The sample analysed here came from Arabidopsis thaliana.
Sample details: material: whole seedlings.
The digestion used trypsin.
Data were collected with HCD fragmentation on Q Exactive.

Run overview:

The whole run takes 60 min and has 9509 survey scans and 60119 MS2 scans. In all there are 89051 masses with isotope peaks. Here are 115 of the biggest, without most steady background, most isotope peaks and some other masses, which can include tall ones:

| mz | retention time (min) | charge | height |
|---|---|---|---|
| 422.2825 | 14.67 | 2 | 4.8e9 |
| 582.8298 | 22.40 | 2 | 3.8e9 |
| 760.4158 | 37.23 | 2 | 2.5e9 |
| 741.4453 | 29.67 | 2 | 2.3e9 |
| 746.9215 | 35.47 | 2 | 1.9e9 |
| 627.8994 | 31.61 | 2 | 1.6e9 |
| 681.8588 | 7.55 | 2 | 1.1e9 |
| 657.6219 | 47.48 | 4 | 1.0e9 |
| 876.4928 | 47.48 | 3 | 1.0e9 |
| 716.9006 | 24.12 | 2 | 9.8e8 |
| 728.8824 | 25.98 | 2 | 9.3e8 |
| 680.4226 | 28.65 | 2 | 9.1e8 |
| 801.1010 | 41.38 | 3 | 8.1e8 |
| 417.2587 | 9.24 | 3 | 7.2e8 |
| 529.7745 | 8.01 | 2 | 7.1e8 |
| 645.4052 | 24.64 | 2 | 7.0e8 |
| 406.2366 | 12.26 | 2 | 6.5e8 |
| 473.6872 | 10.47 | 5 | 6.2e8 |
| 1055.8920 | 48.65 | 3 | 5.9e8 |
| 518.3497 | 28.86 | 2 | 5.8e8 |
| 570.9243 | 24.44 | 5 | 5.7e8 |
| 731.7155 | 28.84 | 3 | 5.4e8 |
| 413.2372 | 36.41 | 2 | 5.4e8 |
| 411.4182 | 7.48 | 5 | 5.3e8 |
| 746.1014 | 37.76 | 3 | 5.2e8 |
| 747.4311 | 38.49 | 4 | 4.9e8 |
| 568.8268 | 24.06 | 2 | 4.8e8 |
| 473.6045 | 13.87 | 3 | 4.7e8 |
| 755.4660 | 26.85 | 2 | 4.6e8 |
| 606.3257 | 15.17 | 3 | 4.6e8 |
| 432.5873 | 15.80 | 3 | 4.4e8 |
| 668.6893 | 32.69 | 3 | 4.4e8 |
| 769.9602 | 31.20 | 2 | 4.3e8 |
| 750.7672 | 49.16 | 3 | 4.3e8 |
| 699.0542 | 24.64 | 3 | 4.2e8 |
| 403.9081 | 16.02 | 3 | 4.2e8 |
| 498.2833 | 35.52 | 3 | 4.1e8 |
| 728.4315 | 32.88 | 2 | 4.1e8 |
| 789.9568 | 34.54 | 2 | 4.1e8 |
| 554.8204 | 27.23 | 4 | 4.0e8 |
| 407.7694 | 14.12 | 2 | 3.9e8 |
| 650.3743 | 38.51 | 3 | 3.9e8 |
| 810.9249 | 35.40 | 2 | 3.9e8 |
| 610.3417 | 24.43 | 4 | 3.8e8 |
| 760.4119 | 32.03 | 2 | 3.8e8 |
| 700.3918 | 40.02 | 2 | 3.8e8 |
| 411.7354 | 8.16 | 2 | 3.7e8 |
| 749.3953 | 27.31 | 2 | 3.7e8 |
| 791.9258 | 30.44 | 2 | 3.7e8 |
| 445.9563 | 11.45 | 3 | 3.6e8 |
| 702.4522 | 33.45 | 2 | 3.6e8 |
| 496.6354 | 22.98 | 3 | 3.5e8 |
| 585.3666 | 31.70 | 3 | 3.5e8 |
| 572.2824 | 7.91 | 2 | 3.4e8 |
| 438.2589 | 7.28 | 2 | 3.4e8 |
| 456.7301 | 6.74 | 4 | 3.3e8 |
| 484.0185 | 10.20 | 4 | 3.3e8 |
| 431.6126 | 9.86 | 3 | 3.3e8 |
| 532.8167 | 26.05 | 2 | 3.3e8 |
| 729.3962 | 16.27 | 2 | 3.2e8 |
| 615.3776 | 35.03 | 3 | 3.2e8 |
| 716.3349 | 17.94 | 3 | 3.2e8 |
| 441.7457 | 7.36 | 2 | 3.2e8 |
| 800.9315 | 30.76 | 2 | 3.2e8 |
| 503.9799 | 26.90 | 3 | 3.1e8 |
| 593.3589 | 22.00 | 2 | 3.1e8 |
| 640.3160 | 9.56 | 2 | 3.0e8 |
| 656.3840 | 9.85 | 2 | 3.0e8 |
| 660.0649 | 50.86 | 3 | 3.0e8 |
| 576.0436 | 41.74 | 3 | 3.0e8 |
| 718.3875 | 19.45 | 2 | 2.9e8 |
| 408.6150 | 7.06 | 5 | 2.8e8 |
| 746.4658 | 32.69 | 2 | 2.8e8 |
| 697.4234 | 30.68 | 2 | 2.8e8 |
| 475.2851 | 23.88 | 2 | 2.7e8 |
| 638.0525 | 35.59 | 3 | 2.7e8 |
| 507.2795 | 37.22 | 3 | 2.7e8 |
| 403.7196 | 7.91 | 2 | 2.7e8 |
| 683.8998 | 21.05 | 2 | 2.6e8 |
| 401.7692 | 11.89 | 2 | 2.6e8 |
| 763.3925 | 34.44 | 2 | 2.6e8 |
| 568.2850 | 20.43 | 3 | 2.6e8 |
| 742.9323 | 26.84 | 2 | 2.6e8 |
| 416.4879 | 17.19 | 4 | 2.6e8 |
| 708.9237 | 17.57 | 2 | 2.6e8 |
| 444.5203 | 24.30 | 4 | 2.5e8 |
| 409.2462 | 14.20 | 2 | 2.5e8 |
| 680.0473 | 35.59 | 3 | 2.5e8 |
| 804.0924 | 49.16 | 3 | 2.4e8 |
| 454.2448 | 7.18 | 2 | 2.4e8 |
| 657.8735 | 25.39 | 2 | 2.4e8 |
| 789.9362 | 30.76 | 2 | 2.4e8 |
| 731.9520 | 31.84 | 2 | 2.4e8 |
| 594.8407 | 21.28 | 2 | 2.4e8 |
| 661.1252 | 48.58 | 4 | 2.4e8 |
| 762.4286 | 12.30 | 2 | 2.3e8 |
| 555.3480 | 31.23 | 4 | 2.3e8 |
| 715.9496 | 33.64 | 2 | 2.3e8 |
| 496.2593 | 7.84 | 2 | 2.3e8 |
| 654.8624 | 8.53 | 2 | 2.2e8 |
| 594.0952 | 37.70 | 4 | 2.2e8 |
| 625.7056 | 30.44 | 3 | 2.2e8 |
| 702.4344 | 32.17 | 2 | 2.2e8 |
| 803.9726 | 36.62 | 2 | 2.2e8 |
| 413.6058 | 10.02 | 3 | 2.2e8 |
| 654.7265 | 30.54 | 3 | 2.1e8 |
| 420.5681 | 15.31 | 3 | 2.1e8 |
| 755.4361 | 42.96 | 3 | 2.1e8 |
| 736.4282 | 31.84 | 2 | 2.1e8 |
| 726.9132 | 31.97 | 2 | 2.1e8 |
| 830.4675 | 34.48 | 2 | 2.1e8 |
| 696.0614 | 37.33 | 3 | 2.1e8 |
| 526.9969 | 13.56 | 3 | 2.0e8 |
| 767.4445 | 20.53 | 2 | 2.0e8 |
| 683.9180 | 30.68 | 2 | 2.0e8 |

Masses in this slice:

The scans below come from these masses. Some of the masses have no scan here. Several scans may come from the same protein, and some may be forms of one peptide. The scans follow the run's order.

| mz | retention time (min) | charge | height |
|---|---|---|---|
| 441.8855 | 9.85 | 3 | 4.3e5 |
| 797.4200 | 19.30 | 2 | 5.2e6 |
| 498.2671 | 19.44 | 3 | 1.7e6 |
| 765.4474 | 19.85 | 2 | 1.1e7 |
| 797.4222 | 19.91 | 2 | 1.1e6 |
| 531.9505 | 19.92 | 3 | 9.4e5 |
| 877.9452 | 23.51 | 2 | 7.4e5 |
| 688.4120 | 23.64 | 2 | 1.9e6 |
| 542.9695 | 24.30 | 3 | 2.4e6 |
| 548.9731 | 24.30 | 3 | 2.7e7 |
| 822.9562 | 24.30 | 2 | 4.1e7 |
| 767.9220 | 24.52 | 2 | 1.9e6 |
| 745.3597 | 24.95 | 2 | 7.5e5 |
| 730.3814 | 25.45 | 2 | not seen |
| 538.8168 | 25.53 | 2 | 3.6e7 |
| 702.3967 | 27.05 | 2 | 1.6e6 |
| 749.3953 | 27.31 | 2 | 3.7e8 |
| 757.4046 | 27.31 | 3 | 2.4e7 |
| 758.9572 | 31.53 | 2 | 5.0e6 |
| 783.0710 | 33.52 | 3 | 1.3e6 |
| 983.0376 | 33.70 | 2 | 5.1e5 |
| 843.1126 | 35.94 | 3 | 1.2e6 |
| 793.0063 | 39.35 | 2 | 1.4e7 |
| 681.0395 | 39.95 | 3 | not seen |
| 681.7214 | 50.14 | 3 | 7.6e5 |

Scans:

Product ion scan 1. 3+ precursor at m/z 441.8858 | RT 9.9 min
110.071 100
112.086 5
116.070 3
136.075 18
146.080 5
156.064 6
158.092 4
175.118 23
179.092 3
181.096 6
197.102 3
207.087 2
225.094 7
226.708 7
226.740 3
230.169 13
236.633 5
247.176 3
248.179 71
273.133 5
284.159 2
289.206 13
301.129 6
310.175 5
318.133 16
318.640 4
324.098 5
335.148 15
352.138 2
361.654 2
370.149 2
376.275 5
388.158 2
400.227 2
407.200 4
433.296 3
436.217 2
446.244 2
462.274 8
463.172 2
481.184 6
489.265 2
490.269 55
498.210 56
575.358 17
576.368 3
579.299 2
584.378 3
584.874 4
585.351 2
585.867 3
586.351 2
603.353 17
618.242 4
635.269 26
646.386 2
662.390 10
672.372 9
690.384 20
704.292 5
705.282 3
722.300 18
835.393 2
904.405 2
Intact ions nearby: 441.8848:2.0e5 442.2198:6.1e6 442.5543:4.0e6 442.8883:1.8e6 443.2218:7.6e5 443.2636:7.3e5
What it could be:
#1 [+42.0106]-M[+15.9949]NPFSSGTRLR (confidence 0.90)
Source protein: AP-1 complex subunit gamma-1 (GAMMA-ADR, Q84K16)
Matched peaks:
* 112.086 = imm(R-NH3)
* 158.092 = y1-NH3
* 175.118 = y1
* 436.217 = p-NH3³⁺
* 462.274 = y8²⁺
* 584.378 = y5-H2O
* 585.351 = y5-NH3
* 618.242 = b5-NH3
* 635.269 = b5
* 672.372 = y6-NH3
* 704.292 = b6-H2O
* 705.282 = b6-NH3
* 722.300 = b6

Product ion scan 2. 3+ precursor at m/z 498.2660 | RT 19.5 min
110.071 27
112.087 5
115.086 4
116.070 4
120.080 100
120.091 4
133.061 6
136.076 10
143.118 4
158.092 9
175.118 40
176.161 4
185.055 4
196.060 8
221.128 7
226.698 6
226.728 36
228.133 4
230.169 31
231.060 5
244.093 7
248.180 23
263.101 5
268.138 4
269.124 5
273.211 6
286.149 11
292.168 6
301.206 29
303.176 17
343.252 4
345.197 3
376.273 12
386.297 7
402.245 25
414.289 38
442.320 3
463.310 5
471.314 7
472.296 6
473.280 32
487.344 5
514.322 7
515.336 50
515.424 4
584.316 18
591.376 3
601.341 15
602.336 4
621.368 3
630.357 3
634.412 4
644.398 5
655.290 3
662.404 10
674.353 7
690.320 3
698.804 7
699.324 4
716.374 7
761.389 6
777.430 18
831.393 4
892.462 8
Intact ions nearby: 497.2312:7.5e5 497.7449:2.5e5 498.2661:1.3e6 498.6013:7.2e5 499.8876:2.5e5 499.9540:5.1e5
What it could be:
#1 [+229.1629]-AITFDDQAVQR (confidence 0.99)
Source protein: AP-1 complex subunit gamma-1 (GAMMA-ADR, Q84K16)
Matched peaks:
* 112.087 = imm(R-NH3)
* 120.080 = imm(F)
* 158.092 = y1-NH3
* 175.118 = y1
* 228.133 = int(VQ)
* 230.169 = whole tag
* 231.060 = int(DD)
* 244.093 = int(DQ)
* 263.101 = int(FD)
* 273.211 = a1
* 286.149 = y2-NH3
* 301.206 = b1
* 303.176 = y2
* 386.297 = a2
* 402.245 = y3
* 414.289 = b2
* 473.280 = y4
* 487.344 = a3
* 515.336 = b3
* 584.316 = y5-NH3
* 601.341 = y5
* 602.336 = y5 13C
* 634.412 = a4
* 644.398 = b4-H2O
* 662.404 = b4
* 777.430 = b5
* 831.393 = y7
* 892.462 = b6

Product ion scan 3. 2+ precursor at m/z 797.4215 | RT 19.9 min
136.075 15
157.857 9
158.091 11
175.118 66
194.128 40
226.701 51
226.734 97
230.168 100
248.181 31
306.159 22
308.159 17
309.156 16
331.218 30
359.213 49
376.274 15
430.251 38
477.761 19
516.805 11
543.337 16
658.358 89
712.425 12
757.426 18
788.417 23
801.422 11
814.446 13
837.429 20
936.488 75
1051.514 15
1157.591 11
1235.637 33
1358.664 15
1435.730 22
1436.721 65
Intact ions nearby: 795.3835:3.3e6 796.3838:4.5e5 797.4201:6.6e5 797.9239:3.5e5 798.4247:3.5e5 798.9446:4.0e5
What it could be:
#1 [+229.1629]-EAIDVGSAANVYR (confidence 0.99)
Source protein: tRNase Z TRZ3, mitochondrial (TRZ3, Q8VYS2)
Matched peaks:
* 136.075 = imm(Y)
* 158.091 = y1-NH3
* 175.118 = y1
* 230.168 = whole tag
* 331.218 = a1
* 359.213 = b1
* 430.251 = b2
* 543.337 = b3
* 658.358 = b4
* 757.426 = b5
* 788.417 = p-H2O²⁺
* 814.446 = b6
* 837.429 = y8
* 936.488 = y9
* 1051.514 = y10
* 1157.591 = b10
* 1235.637 = y12

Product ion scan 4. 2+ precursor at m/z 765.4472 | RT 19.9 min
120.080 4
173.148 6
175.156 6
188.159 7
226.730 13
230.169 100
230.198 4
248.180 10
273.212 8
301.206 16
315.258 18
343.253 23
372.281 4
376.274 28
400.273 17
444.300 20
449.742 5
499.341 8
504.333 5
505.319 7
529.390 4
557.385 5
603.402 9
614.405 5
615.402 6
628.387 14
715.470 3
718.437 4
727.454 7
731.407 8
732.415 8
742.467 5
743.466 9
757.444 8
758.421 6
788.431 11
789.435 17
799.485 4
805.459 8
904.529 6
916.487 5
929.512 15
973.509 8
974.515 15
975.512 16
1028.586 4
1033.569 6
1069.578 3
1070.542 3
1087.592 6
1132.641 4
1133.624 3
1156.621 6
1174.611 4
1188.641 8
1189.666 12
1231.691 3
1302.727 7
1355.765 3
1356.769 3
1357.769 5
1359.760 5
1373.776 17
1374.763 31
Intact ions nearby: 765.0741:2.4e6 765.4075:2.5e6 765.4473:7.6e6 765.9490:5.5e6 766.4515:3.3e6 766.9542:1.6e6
What it could be:
#1 [+229.1629]-ITIGQGPEEK[+229.1629] (confidence 0.99)
Source protein: Formate--tetrahydrofolate ligase (THFS, Q9SPK5)
Matched peaks:
* 230.169 = whole tag
* 315.258 = a1
* 343.253 = b1
* 376.274 = y1
* 444.300 = b2
* 449.742 = y6-H2O²⁺
* 505.319 = y2
* 529.390 = a3
* 557.385 = b3
* 614.405 = b4
* 731.407 = y4
* 742.467 = b5
* 788.431 = y5
* 799.485 = b6
* 916.487 = y6
* 973.509 = y7
* 1069.578 = y8-NH3

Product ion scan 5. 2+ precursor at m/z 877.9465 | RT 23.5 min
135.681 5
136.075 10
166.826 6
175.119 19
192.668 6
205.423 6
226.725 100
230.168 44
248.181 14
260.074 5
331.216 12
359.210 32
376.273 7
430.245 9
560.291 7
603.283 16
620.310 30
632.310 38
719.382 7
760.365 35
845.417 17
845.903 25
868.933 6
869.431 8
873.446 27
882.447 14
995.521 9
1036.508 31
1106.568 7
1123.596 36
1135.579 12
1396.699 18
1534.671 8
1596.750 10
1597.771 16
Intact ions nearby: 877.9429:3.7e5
What it could be:
#1 [+229.1629]-EASDQIYVPSGGFR (confidence 0.99)
Source protein: Nonsense-mediated mRNA decay factor SMG7 (SMG7, A9QM73)
Matched peaks:
* 136.075 = imm(Y)
* 175.119 = y1
* 230.168 = whole tag
* 331.216 = a1
* 359.210 = b1
* 430.245 = b2
* 603.283 = y6-NH3
* 620.310 = y6
* 632.310 = b4
* 719.382 = y7
* 760.365 = b5
* 868.933 = p-H2O²⁺
* 869.431 = p-NH3²⁺
* 873.446 = b6
* 882.447 = y8
* 995.521 = y9
* 1036.508 = b7
* 1106.568 = y10-NH3
* 1123.596 = y10
* 1135.579 = b8
* 1396.699 = y13

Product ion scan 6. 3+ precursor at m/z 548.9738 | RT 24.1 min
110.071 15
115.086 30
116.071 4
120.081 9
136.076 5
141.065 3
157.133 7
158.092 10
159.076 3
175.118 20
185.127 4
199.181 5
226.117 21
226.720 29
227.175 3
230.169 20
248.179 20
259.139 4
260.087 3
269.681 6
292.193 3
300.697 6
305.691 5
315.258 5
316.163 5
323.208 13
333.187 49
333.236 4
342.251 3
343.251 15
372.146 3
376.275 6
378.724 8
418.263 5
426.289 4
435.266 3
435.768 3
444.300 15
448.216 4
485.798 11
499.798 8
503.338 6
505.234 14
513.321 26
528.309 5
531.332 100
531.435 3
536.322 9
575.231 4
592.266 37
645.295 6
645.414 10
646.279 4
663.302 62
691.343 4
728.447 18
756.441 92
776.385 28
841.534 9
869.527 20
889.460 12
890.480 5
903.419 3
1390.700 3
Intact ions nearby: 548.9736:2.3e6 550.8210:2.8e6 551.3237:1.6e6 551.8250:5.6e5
What it could be:
#1 [+229.1629]-LTSPQLLASGDGTR (confidence 0.99)
Source protein: Uncharacterized protein (AN1_LOCUS6532, A0A654EU67)
Matched peaks:
* 141.065 = int(AS-H2O)
* 157.133 = int(LA-CO)
* 158.092 = y1-NH3
* 159.076 = int(AS)
* 175.118 = y1
* 185.127 = int(LA)
* 199.181 = int(LL-CO)
* 226.117 = int(PQ)
* 227.175 = int(LL)
* 230.169 = whole tag
* 259.139 = y2-NH3
* 260.087 = int(SGD)
* 315.258 = a1
* 316.163 = y3-NH3
* 333.187 = y3
* 343.251 = b1
* 426.289 = b2-H2O
* 444.300 = b2
* 448.216 = y4
* 503.338 = a3
* 505.234 = y5
* 513.321 = b3-H2O
* 531.332 = b3
* 592.266 = y6
* 645.295 = y7-H2O
* 646.279 = y7-NH3
* 663.302 = y7
* 728.447 = a5
* 756.441 = b5
* 776.385 = y8
* 841.534 = a6
* 869.527 = b6

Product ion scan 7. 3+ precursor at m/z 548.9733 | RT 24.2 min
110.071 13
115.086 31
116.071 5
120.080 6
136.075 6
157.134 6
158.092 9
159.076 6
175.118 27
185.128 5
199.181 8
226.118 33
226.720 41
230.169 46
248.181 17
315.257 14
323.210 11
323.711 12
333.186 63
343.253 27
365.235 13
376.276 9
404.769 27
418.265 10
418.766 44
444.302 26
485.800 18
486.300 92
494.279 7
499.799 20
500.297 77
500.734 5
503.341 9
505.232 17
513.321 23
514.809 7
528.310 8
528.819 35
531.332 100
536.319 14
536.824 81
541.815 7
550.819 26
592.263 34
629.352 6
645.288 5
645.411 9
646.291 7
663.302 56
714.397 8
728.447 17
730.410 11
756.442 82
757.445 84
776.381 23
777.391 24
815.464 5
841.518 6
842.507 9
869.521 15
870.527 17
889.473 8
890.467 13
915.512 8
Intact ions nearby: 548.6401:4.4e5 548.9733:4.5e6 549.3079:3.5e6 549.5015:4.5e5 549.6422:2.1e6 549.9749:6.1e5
The same precursor as scan 6 and at about the same time. Recurring here: that scan's b5, b6, y1, y3, y5, y6, y7 and y8.
What it could be:
#1 [+229.1629]-LTSPQLLASGDGTR (confidence 0.99)
Source protein: Uncharacterized protein (AN1_LOCUS6532, A0A654EU67)
Matched peaks:
* 158.092 = y1-NH3
* 175.118 = y1
* 230.169 = whole tag
* 315.257 = a1
* 333.186 = y3
* 343.253 = b1
* 444.302 = b2
* 503.341 = a3
* 505.232 = y5
* 513.321 = b3-H2O
* 531.332 = b3
* 592.263 = y6
* 645.288 = y7-H2O
* 663.302 = y7
* 728.447 = a5
* 756.442 = b5
* 776.381 = y8
* 841.518 = a6
* 869.521 = b6
* 889.473 = y9

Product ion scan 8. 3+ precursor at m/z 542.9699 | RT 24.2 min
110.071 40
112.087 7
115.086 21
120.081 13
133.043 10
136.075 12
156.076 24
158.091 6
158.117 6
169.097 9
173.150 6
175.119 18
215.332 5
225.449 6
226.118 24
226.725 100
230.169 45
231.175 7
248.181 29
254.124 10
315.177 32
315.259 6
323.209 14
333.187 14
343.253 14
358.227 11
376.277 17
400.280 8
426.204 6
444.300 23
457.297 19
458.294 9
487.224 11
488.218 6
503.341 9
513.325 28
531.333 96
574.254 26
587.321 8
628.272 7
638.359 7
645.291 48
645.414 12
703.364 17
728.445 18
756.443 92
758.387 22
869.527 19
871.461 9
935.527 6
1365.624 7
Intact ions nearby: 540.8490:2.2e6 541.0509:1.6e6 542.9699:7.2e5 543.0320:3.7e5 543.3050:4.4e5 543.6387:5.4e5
What it could be:
#1 [+229.1629]-LTSPQLLASGD[-18.0106]GTR (confidence 0.45)
#2 [+229.1629]-LTSPQLLAS[-18.0106]GDGTR (confidence 0.30)
#3 [+229.1629]-LTSPQLLASGDGT[-18.0106]R (confidence 0.10)
Positional isomers that this scan does not fully resolve.
Source protein: Uncharacterized protein (AN1_LOCUS6532, A0A654EU67)
Matched peaks, taking the likeliest candidate:
* 112.087 = imm(R-NH3)
* 158.091 = y1-NH3
* 175.119 = y1
* 226.118 = int(PQ)
* 230.169 = whole tag
* 231.175 = whole tag 13C
* 315.177 = y3-H2O
* 315.259 = a1
* 333.187 = y3
* 343.253 = b1
* 444.300 = b2
* 487.224 = y5
* 503.341 = a3
* 513.325 = b3-H2O
* 531.333 = b3
* 574.254 = y6
* 628.272 = y7-NH3
* 645.291 = y7
* 728.445 = a5
* 756.443 = b5
* 869.527 = b6
* 871.461 = y9

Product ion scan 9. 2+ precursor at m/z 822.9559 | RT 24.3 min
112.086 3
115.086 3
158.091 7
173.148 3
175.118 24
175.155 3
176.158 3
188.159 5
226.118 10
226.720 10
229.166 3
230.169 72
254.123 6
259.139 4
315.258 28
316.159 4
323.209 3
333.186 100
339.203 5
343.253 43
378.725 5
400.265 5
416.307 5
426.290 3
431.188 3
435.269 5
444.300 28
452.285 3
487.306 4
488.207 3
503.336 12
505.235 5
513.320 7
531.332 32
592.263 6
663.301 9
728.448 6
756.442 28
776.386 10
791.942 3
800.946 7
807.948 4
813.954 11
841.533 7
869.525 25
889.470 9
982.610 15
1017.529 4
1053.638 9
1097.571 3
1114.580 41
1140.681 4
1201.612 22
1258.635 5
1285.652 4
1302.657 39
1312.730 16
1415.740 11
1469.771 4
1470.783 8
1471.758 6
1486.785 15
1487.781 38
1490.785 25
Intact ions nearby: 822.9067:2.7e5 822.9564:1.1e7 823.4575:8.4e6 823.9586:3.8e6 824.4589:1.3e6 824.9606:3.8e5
The same neutral mass as scan 7, in a different charge state and at about the same time. Recurring here: scan 7's b6, y1, y3, y5, y6, y7, y8 and y9.
What it could be:
#1 [+229.1629]-LTSPQLLASGDGTR (confidence 0.99)
Source protein: Uncharacterized protein (AN1_LOCUS6532, A0A654EU67)
Matched peaks:
* 112.086 = imm(R-NH3)
* 158.091 = y1-NH3
* 175.118 = y1
* 226.118 = int(PQ)
* 230.169 = whole tag
* 259.139 = y2-NH3
* 315.258 = a1
* 316.159 = y3-NH3
* 333.186 = y3
* 339.203 = int(PQL)
* 343.253 = b1
* 416.307 = a2
* 426.290 = b2-H2O
* 431.188 = y4-NH3
* 444.300 = b2
* 452.285 = int(PQLL)
* 488.207 = y5-NH3
* 503.336 = a3
* 505.235 = y5
* 513.320 = b3-H2O
* 531.332 = b3
* 592.263 = y6
* 663.301 = y7
* 728.448 = a5
* 756.442 = b5
* 776.386 = y8
* 813.954 = p-H2O²⁺
* 841.533 = a6
* 869.525 = b6
* 889.470 = y9
* 982.610 = b7
* 1017.529 = y10
* 1053.638 = b8
* 1114.580 = y11
* 1140.681 = b9
* 1201.612 = y12
* 1302.657 = y13
* 1312.730 = b11
* 1470.783 = b13

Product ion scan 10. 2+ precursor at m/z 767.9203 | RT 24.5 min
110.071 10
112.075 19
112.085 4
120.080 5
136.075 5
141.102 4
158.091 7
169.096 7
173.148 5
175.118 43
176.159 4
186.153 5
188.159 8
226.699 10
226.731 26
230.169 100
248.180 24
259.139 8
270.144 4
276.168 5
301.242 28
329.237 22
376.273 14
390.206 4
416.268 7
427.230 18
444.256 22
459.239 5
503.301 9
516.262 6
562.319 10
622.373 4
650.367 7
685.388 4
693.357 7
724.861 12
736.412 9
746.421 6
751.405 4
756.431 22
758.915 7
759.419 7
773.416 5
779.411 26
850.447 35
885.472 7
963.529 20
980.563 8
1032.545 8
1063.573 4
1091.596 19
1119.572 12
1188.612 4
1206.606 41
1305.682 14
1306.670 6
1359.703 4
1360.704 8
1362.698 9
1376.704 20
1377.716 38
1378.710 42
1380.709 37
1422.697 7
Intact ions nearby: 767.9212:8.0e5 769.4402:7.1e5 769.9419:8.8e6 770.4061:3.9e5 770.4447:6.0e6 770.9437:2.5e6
What it could be:
#1 [+229.1629]-VSSFEALQPATR (confidence 0.99)
Source protein: Uncharacterized protein (AN1_LOCUS6532, A0A654EU67)
Matched peaks:
* 112.085 = imm(R-NH3)
* 120.080 = imm(F)
* 141.102 = int(PA-CO)
* 158.091 = y1-NH3
* 169.096 = int(PA)
* 175.118 = y1
* 230.169 = whole tag
* 259.139 = y2-NH3
* 270.144 = int(PAT)
* 276.168 = y2
* 301.242 = a1
* 329.237 = b1
* 416.268 = b2
* 427.230 = y4-NH3
* 444.256 = y4
* 503.301 = b3
* 622.373 = a4
* 650.367 = b4
* 685.388 = y6
* 751.405 = a5
* 756.431 = y7
* 758.915 = p-H2O²⁺
* 759.419 = p-H2O²⁺ 13C
* 779.411 = b5
* 850.447 = b6
* 885.472 = y8
* 963.529 = b7
* 1032.545 = y9
* 1091.596 = b8
* 1119.572 = y10
* 1206.606 = y11

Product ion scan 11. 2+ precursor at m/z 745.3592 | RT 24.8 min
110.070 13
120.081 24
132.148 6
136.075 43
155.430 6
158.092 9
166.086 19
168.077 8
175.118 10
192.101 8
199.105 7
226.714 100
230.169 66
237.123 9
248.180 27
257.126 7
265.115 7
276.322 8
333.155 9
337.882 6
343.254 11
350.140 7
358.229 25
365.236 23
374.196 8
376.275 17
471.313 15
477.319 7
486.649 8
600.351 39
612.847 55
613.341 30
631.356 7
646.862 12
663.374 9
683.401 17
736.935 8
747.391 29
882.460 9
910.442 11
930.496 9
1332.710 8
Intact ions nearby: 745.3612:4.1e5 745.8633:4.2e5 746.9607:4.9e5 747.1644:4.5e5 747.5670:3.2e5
What it could be:
#1 [+229.1629]-QIEM[+15.9949]YTQQGF (confidence 0.99)
Source protein: Formate--tetrahydrofolate ligase (THFS, Q9SPK5)
Matched peaks:
* 120.081 = imm(F)
* 136.075 = imm(Y)
* 166.086 = y1
* 230.169 = whole tag
* 333.155 = y3-H2O
* 358.229 = b1
* 471.313 = b2
* 600.351 = b3
* 683.401 = b4-CH4SO
* 747.391 = b4
* 882.460 = a5
* 910.442 = b5

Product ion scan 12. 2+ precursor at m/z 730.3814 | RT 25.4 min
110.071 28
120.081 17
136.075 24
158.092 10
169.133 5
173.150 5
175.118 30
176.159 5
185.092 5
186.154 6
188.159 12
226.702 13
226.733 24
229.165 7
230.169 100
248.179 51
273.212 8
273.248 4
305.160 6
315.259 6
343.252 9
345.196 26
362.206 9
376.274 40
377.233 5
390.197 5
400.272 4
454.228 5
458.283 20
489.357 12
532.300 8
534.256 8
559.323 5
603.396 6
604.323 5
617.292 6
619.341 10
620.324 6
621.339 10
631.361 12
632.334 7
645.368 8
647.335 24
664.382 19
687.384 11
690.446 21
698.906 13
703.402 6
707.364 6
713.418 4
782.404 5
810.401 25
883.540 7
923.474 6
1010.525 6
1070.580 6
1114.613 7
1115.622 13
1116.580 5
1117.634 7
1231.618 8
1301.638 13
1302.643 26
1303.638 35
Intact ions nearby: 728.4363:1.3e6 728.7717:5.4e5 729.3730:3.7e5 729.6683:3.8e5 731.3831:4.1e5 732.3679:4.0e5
What it could be:
#1 [+229.1629]-C[+57.0215]SGLYLSQFR (confidence 0.99)
Source protein: Uncharacterized protein (AN1_LOCUS6532, A0A654EU67)
Matched peaks:
* 120.081 = imm(F)
* 136.075 = imm(Y)
* 158.092 = y1-NH3
* 175.118 = y1
* 230.169 = whole tag
* 305.160 = y2-NH3
* 362.206 = a1
* 390.197 = b1
* 534.256 = b3
* 619.341 = a4
* 632.334 = y5-H2O
* 647.335 = b4
* 782.404 = a5
* 810.401 = b5
* 923.474 = b6
* 1010.525 = b7
* 1070.580 = y9

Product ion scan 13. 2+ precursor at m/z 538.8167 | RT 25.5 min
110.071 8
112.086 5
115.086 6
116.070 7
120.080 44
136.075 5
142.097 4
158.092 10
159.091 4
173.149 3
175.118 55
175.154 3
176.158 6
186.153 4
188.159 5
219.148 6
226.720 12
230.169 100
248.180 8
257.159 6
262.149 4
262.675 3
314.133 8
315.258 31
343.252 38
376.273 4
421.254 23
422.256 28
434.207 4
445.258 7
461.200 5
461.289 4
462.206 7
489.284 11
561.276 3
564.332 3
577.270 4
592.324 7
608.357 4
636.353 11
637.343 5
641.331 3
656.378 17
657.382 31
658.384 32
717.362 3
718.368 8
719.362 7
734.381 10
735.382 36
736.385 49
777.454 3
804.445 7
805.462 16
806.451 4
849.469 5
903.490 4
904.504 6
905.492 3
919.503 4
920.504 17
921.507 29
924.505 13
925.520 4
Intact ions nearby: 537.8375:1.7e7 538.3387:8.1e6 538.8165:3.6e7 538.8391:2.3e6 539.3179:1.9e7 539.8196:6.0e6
What it could be:
#1 [+229.1629]-IPTDFVR (confidence 0.99)
Source protein: Uncharacterized protein (AN1_LOCUS6532, A0A654EU67)
Matched peaks:
* 112.086 = imm(R-NH3)
* 120.080 = imm(F)
* 158.092 = y1-NH3
* 175.118 = y1
* 230.169 = whole tag
* 257.159 = y2-NH3
* 314.133 = int(PTD)
* 315.258 = a1
* 343.252 = b1
* 421.254 = y3
* 461.200 = int(PTDF)
* 656.378 = b4
* 734.381 = y6

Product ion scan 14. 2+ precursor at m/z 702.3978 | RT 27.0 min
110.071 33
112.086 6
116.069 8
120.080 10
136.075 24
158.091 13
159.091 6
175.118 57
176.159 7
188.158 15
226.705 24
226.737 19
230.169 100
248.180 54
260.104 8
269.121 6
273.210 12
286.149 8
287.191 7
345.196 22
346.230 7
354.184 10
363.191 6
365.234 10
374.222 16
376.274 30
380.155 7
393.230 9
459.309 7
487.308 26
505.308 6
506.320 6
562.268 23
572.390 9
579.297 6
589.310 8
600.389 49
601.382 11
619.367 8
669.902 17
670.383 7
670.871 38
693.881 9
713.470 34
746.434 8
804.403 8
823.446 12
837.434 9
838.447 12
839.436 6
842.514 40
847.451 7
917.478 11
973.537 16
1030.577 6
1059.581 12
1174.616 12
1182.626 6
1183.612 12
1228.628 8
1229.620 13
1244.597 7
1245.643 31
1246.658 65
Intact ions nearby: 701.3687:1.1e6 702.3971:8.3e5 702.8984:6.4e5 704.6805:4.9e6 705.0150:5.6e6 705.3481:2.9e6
What it could be:
#1 [+229.1629]-GSLLLEMQQR (confidence 0.99)
Source protein: AP-1 complex subunit gamma-1 (GAMMA-ADR, Q84K16)
Matched peaks:
* 112.086 = imm(R-NH3)
* 158.091 = y1-NH3
* 175.118 = y1
* 230.169 = whole tag
* 286.149 = y2-NH3
* 287.191 = b1
* 346.230 = a2
* 374.222 = b2
* 459.309 = a3
* 487.308 = b3
* 562.268 = y4
* 572.390 = a4
* 600.389 = b4
* 601.382 = b4 13C
* 693.881 = p-NH3²⁺
* 713.470 = b5
* 804.403 = y6
* 842.514 = b6
* 917.478 = y7
* 973.537 = b7
* 1030.577 = y8

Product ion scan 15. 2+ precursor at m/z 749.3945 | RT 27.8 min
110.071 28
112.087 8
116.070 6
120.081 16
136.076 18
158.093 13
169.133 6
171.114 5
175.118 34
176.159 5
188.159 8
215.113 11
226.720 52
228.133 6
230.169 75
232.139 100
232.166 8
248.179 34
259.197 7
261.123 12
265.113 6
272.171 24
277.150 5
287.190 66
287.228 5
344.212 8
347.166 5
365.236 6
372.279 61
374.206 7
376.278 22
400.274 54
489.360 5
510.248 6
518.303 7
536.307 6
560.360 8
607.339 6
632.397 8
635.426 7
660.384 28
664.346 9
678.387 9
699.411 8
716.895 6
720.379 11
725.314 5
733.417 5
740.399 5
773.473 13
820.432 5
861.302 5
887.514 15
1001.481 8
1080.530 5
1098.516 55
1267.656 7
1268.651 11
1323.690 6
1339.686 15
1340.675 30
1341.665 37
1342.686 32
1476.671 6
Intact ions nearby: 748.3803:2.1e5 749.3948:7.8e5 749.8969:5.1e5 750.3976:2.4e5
What it could be:
#1 [+229.1629]-GIPYLNTYDGR (confidence 0.99)
Source protein: Small ribosomal subunit protein eS4z (RPS4A, Q93VH9) (or a close relative)
Matched peaks:
* 112.087 = imm(R-NH3)
* 136.076 = imm(Y)
* 158.093 = y1-NH3
* 175.118 = y1
* 215.113 = y2-NH3
* 228.133 = int(LN)
* 230.169 = whole tag
* 232.139 = y2
* 259.197 = a1
* 261.123 = int(PY)
* 265.113 = int(TY)
* 277.150 = int(YL)
* 287.190 = b1
* 347.166 = y3
* 372.279 = a2
* 374.206 = int(IPY)
* 400.274 = b2
* 632.397 = a4
* 660.384 = b4
* 725.314 = y6
* 773.473 = b5
* 887.514 = b6
* 1098.516 = y9

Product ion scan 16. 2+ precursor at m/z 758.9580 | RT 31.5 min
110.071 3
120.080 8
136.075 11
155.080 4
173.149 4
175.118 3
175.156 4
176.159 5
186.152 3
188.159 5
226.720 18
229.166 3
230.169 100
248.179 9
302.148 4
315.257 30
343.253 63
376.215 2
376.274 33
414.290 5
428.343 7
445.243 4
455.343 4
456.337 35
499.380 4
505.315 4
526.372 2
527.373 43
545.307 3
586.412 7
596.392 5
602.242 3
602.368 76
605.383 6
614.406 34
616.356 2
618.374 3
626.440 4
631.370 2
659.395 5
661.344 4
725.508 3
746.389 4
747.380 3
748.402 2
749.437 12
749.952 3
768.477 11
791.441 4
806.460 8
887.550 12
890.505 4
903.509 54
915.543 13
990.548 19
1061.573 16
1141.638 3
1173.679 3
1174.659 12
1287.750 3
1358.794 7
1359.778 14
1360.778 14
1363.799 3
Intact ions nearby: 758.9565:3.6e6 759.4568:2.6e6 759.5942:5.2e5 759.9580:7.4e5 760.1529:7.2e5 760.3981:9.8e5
What it could be:
#1 [+229.1629]-LIASPGFPEK[+229.1629] (confidence 0.99)
Source protein: AP-1 complex subunit gamma-1 (GAMMA-ADR, Q84K16) (or a close relative)
Matched peaks:
* 120.080 = imm(F)
* 155.080 = int(PG)
* 230.169 = whole tag
* 302.148 = int(PGF)
* 315.257 = a1
* 343.253 = b1
* 376.274 = y1
* 428.343 = a2
* 456.337 = b2
* 499.380 = a3
* 505.315 = y2
* 527.373 = b3
* 586.412 = a4
* 596.392 = b4-H2O
* 602.368 = y3
* 614.406 = b4
* 749.437 = y4
* 749.952 = p-H2O²⁺
* 768.477 = b6
* 806.460 = y5
* 887.550 = a7
* 903.509 = y6
* 915.543 = b7
* 990.548 = y7
* 1061.573 = y8
* 1141.638 = b9
* 1174.659 = y9

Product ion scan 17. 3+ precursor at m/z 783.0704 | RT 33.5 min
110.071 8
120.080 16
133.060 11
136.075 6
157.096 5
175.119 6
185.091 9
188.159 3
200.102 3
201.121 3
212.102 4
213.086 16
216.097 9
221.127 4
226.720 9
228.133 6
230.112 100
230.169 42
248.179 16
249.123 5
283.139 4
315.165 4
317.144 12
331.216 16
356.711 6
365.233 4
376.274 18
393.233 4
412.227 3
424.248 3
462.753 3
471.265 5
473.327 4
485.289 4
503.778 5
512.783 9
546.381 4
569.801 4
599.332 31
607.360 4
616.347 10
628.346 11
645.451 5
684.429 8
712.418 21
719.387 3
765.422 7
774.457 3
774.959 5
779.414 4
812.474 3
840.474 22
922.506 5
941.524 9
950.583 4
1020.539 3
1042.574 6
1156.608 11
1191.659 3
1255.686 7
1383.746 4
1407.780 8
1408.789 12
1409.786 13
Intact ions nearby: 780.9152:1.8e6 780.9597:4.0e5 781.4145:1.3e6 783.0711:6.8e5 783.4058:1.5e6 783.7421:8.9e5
What it could be:
#1 [+229.1629]-TPGNLQTTNVQATFTNLSPN (confidence 0.99)
Source protein: AP-1 complex subunit gamma-1 (GAMMA-ADR, Q84K16)
Matched peaks:
* 120.080 = imm(F)
* 133.060 = y1
* 157.096 = int(SP-CO)
* 185.091 = int(SP)
* 200.102 = int(QA)
* 201.121 = int(LS)
* 212.102 = y2-H2O
* 213.086 = y2-NH3
* 216.097 = int(TN)
* 221.127 = int(TF-CO)
* 228.133 = int(NL)
* 230.112 = y2
* 230.169 = whole tag
* 249.123 = int(TF)
* 315.165 = int(TNV)
* 317.144 = y3
* 331.216 = b1
* 485.289 = b3
* 599.332 = b4
* 684.429 = a5
* 712.418 = b5
* 812.474 = a6
* 840.474 = b6
* 941.524 = b7
* 1042.574 = b8
* 1156.608 = b9
* 1255.686 = b10
* 1383.746 = b11

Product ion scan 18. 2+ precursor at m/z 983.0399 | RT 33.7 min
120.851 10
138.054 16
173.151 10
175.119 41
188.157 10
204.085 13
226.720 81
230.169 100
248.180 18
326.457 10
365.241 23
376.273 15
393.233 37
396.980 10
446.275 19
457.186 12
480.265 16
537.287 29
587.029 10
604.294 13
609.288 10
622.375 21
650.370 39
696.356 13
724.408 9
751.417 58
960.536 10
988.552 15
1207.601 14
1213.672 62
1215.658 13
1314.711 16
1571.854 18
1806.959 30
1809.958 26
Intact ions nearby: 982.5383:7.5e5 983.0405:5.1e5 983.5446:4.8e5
What it could be:
#1 [+229.1629]-YSGLTPQC[+57.0215]AIVVATVR picked at isotope +1 (confidence 0.99)
Source protein: Formate--tetrahydrofolate ligase (THFS, Q9SPK5)
Matched peaks:
* 175.119 = y1
* 230.169 = whole tag
* 365.241 = a1
* 393.233 = b1
* 446.275 = y4
* 457.186 = int(PQC[+57.0215]A)
* 480.265 = b2
* 537.287 = b3
* 622.375 = a4
* 650.370 = b4
* 751.417 = b5
* 988.552 = y9
* 1207.601 = b9
* 1213.672 = y11
* 1314.711 = y12
* 1571.854 = y15

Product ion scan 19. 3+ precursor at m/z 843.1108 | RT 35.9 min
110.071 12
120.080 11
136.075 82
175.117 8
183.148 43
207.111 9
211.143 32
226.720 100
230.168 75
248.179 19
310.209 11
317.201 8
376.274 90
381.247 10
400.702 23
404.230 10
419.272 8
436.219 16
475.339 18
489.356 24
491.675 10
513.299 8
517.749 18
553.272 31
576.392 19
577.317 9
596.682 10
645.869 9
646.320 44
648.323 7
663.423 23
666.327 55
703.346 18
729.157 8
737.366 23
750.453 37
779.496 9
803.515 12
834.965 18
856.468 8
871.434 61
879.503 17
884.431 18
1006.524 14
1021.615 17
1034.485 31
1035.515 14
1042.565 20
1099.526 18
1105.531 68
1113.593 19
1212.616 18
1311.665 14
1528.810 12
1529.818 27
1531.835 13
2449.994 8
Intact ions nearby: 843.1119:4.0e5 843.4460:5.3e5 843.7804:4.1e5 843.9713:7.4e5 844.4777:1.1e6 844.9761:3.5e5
What it could be:
#1 [+229.1629]-EATN[+0.9840]GPAYAPIVAYESSSLK[+229.1629] (confidence 0.98)
Source protein: AP-1 complex subunit gamma-1 (GAMMA-ADR, Q84K16)
Matched peaks:
* 136.075 = imm(Y)
* 183.148 = int(PI-CO)
* 211.143 = int(PI)
* 230.168 = whole tag
* 310.209 = int(PIV)
* 376.274 = y1
* 381.247 = int(APIV)
* 489.356 = y2
* 576.392 = y3
* 646.320 = b4
* 663.423 = y4
* 703.346 = b5
* 750.453 = y5
* 871.434 = b7
* 879.503 = y6
* 1034.485 = b8
* 1042.565 = y7
* 1105.531 = b9
* 1113.593 = y8

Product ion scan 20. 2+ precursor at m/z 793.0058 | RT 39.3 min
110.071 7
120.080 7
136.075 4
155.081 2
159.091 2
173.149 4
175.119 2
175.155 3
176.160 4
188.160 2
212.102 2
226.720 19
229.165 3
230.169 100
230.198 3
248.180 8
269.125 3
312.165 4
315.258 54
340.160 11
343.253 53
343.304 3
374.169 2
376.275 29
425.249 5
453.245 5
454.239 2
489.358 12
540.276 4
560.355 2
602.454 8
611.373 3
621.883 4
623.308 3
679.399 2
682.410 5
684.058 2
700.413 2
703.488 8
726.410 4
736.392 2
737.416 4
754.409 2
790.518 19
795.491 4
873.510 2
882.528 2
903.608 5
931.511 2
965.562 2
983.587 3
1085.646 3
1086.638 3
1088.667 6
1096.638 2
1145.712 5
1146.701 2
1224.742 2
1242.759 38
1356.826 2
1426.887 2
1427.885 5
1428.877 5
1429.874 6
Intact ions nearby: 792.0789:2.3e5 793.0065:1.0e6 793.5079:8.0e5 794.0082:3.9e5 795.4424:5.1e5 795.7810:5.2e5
What it could be:
#1 [+229.1629]-IPGGGAISTLLK[+229.1629] (confidence 0.99)
Source protein: Prohibitin-1, mitochondrial (PHB1, O49460)
Matched peaks:
* 155.081 = int(PG)
* 212.102 = int(PGG)
* 230.169 = whole tag
* 269.125 = int(PGGG)
* 315.258 = a1
* 340.160 = int(PGGGA)
* 343.253 = b1
* 376.275 = y1
* 453.245 = int(PGGGAI)
* 489.358 = y2
* 602.454 = y3
* 611.373 = b5
* 621.883 = y11²⁺
* 682.410 = b6
* 703.488 = y4
* 790.518 = y5
* 795.491 = b7
* 882.528 = b8
* 903.608 = y6
* 965.562 = b9-H2O
* 983.587 = b9
* 1088.667 = y9
* 1096.638 = b10
* 1145.712 = y10
* 1146.701 = y10 13C
* 1224.742 = y11-H2O
* 1242.759 = y11

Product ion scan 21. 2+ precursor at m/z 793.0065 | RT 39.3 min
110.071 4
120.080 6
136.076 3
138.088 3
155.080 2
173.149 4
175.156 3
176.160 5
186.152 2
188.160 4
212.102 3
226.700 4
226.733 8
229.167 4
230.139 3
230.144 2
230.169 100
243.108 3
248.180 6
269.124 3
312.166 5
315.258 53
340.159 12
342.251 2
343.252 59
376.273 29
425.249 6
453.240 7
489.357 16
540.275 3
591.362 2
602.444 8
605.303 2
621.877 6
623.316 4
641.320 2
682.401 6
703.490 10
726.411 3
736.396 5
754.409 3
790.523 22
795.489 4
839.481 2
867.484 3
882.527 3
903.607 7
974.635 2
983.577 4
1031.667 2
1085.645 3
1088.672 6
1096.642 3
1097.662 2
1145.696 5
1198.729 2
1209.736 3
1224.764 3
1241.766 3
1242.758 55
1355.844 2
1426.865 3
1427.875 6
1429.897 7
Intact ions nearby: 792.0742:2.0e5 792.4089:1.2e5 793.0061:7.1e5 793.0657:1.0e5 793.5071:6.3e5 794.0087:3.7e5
The same precursor as scan 20 and at about the same time. Shared peaks include that scan's y3, y4, y5, y6, y9, y10, y11 and y11²⁺.
What it could be:
#1 [+229.1629]-IPGGGAISTLLK[+229.1629] (confidence 0.99)
Source protein: Prohibitin-1, mitochondrial (PHB1, O49460)
Matched peaks:
* 155.080 = int(PG)
* 212.102 = int(PGG)
* 230.169 = whole tag
* 243.108 = int(GGGA)
* 269.124 = int(PGGG)
* 315.258 = a1
* 340.159 = int(PGGGA)
* 343.252 = b1
* 376.273 = y1
* 453.240 = int(PGGGAI)
* 489.357 = y2
* 602.444 = y3
* 621.877 = y11²⁺
* 682.401 = b6
* 703.490 = y4
* 790.523 = y5
* 795.489 = b7
* 882.527 = b8
* 903.607 = y6
* 974.635 = y7
* 983.577 = b9
* 1031.667 = y8
* 1088.672 = y9
* 1096.642 = b10
* 1097.662 = b10 13C
* 1145.696 = y10
* 1209.736 = b11
* 1224.764 = y11-H2O
* 1242.758 = y11

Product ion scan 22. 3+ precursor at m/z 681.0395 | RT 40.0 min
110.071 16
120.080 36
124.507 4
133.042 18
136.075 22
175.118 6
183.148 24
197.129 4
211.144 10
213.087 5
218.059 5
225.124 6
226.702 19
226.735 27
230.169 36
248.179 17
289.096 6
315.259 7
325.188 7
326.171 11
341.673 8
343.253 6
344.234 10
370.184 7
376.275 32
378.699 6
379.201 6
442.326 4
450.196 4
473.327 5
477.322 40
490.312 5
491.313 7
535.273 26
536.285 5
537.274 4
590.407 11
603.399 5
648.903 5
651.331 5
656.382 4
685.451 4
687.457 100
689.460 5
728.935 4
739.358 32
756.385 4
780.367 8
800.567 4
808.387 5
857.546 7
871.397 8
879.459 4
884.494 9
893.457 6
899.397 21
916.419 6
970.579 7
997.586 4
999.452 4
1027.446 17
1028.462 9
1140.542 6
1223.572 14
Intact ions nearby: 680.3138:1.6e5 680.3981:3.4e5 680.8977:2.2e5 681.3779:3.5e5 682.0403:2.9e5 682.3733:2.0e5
What it could be:
#1 [+229.1629]-SSMFGC[+57.0215]QLTIPITK[+229.1629] (confidence 0.90)
Source protein: hypothetical protein (AT9943_LOCUS1829, A0A7G2DV10)
Matched peaks:
* 120.080 = imm(F)
* 133.042 = imm(C(cam))
* 183.148 = int(IP-CO)
* 211.144 = int(IP)
* 218.059 = int(GC[+57.0215])
* 230.169 = whole tag
* 289.096 = int(C[+57.0215]Q)
* 344.234 = y4²⁺
* 376.275 = y1
* 477.322 = y2
* 535.273 = b3
* 536.285 = b3 13C
* 590.407 = y3
* 687.457 = y4
* 739.358 = b5
* 871.397 = a6
* 899.397 = b6
* 999.452 = a7
* 1027.446 = b7
* 1028.462 = b7 13C
* 1140.542 = b8
* 1223.572 = b9-H2O
Apparently also in the isolation window: [+229.1629]-IPTDIDLPAIDC[+57.0215]DK[+229.1629] [z=3] - y3 651.331, b4 656.382, b6 884.494, b7 997.586

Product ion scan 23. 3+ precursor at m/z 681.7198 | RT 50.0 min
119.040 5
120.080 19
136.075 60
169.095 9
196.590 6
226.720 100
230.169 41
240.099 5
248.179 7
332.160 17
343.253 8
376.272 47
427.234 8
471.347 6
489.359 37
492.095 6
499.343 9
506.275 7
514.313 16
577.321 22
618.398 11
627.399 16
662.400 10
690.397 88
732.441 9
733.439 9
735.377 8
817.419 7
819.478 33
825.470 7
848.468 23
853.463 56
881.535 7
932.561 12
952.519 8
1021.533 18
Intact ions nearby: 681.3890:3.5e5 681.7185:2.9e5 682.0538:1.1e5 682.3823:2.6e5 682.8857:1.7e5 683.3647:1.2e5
What it could be:
#1 [+229.1629]-EFALYVSAISNELK[+229.1629] picked at isotope +1 (confidence 0.99)
Source protein: Uncharacterized protein (AN1_LOCUS6532, A0A654EU67)
Matched peaks:
* 120.080 = imm(F)
* 136.075 = imm(Y)
* 230.169 = whole tag
* 376.272 = y1
* 471.347 = y2-H2O
* 489.359 = y2
* 506.275 = b2
* 577.321 = b3
* 618.398 = y3
* 662.400 = a4
* 690.397 = b4
* 732.441 = y4
* 733.439 = y11²⁺
* 819.478 = y5
* 825.470 = a5
* 853.463 = b5
* 932.561 = y6
* 952.519 = b6
* 1021.533 = b7-H2O

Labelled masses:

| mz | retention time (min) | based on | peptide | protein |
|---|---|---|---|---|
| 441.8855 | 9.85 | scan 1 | [+42.0106]-M[+15.9949]NPFSSGTRLR | GAMMA-ADR |
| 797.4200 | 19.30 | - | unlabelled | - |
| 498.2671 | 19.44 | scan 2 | [+229.1629]-AITFDDQAVQR | GAMMA-ADR |
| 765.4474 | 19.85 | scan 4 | [+229.1629]-ITIGQGPEEK[+229.1629] | THFS |
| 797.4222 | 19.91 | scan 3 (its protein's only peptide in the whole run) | [+229.1629]-EAIDVGSAANVYR | TRZ3 (rests on one peptide) |
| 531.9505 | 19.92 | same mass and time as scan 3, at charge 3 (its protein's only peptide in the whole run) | [+229.1629]-EAIDVGSAANVYR | TRZ3 (rests on one peptide) |
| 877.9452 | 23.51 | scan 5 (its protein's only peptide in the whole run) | [+229.1629]-EASDQIYVPSGGFR | SMG7 (rests on one peptide) |
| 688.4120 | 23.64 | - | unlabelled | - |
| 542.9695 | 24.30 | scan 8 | [+229.1629]-LTSPQLLASGD[-18.0106]GTR (site uncertain) | Uncharacterized protein (A0A654EU67) |
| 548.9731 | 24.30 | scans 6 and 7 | [+229.1629]-LTSPQLLASGDGTR | Uncharacterized protein (A0A654EU67) |
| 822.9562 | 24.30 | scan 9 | [+229.1629]-LTSPQLLASGDGTR | Uncharacterized protein (A0A654EU67) |
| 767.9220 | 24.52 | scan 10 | [+229.1629]-VSSFEALQPATR | Uncharacterized protein (A0A654EU67) |
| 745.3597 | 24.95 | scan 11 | [+229.1629]-QIEM[+15.9949]YTQQGF | THFS |
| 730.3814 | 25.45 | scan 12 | [+229.1629]-C[+57.0215]SGLYLSQFR | Uncharacterized protein (A0A654EU67) |
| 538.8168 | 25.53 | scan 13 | [+229.1629]-IPTDFVR | Uncharacterized protein (A0A654EU67) |
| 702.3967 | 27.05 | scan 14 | [+229.1629]-GSLLLEMQQR | GAMMA-ADR |
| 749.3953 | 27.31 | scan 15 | [+229.1629]-GIPYLNTYDGR | RPS4A (or a close relative) |
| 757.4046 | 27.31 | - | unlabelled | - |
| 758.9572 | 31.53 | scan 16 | [+229.1629]-LIASPGFPEK[+229.1629] | GAMMA-ADR (or a close relative) |
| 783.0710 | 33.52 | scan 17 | [+229.1629]-TPGNLQTTNVQATFTNLSPN | GAMMA-ADR |
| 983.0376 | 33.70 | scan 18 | [+229.1629]-YSGLTPQC[+57.0215]AIVVATVR picked at isotope +1 | THFS |
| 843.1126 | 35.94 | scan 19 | [+229.1629]-EATN[+0.9840]GPAYAPIVAYESSSLK[+229.1629] | GAMMA-ADR |
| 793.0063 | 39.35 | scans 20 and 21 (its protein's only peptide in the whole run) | [+229.1629]-IPGGGAISTLLK[+229.1629] | PHB1 (rests on one peptide) |
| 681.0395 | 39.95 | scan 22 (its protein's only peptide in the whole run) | [+229.1629]-SSMFGC[+57.0215]QLTIPITK[+229.1629] | hypothetical protein (A0A7G2DV10) (rests on one peptide) |
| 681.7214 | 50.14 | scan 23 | [+229.1629]-EFALYVSAISNELK[+229.1629] picked at isotope +1 | Uncharacterized protein (A0A654EU67) |

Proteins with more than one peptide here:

- Scans 1, 2, 14, 16, 17 and 19: 6 peptides of AP-1 complex subunit gamma-1 (GAMMA-ADR, Q84K16). These scans cover residues 1-11, 76-85, 339-349, 559-568, 751-770 and 778-797 of its 876 residues. 1 of the peptides could also come from a close relative.
- Scans 4, 11 and 18: 3 peptides of Formate--tetrahydrofolate ligase (THFS, Q9SPK5). These scans cover residues 243-252, 386-401 and 547-556 of its 634 residues.
- Scans 6, 7, 8, 9, 10, 12, 13 and 23: 5 peptides of Uncharacterized protein (AN1_LOCUS6532, A0A654EU67). These scans cover residues 70-83, 216-234 and 270-293 of its 415 residues.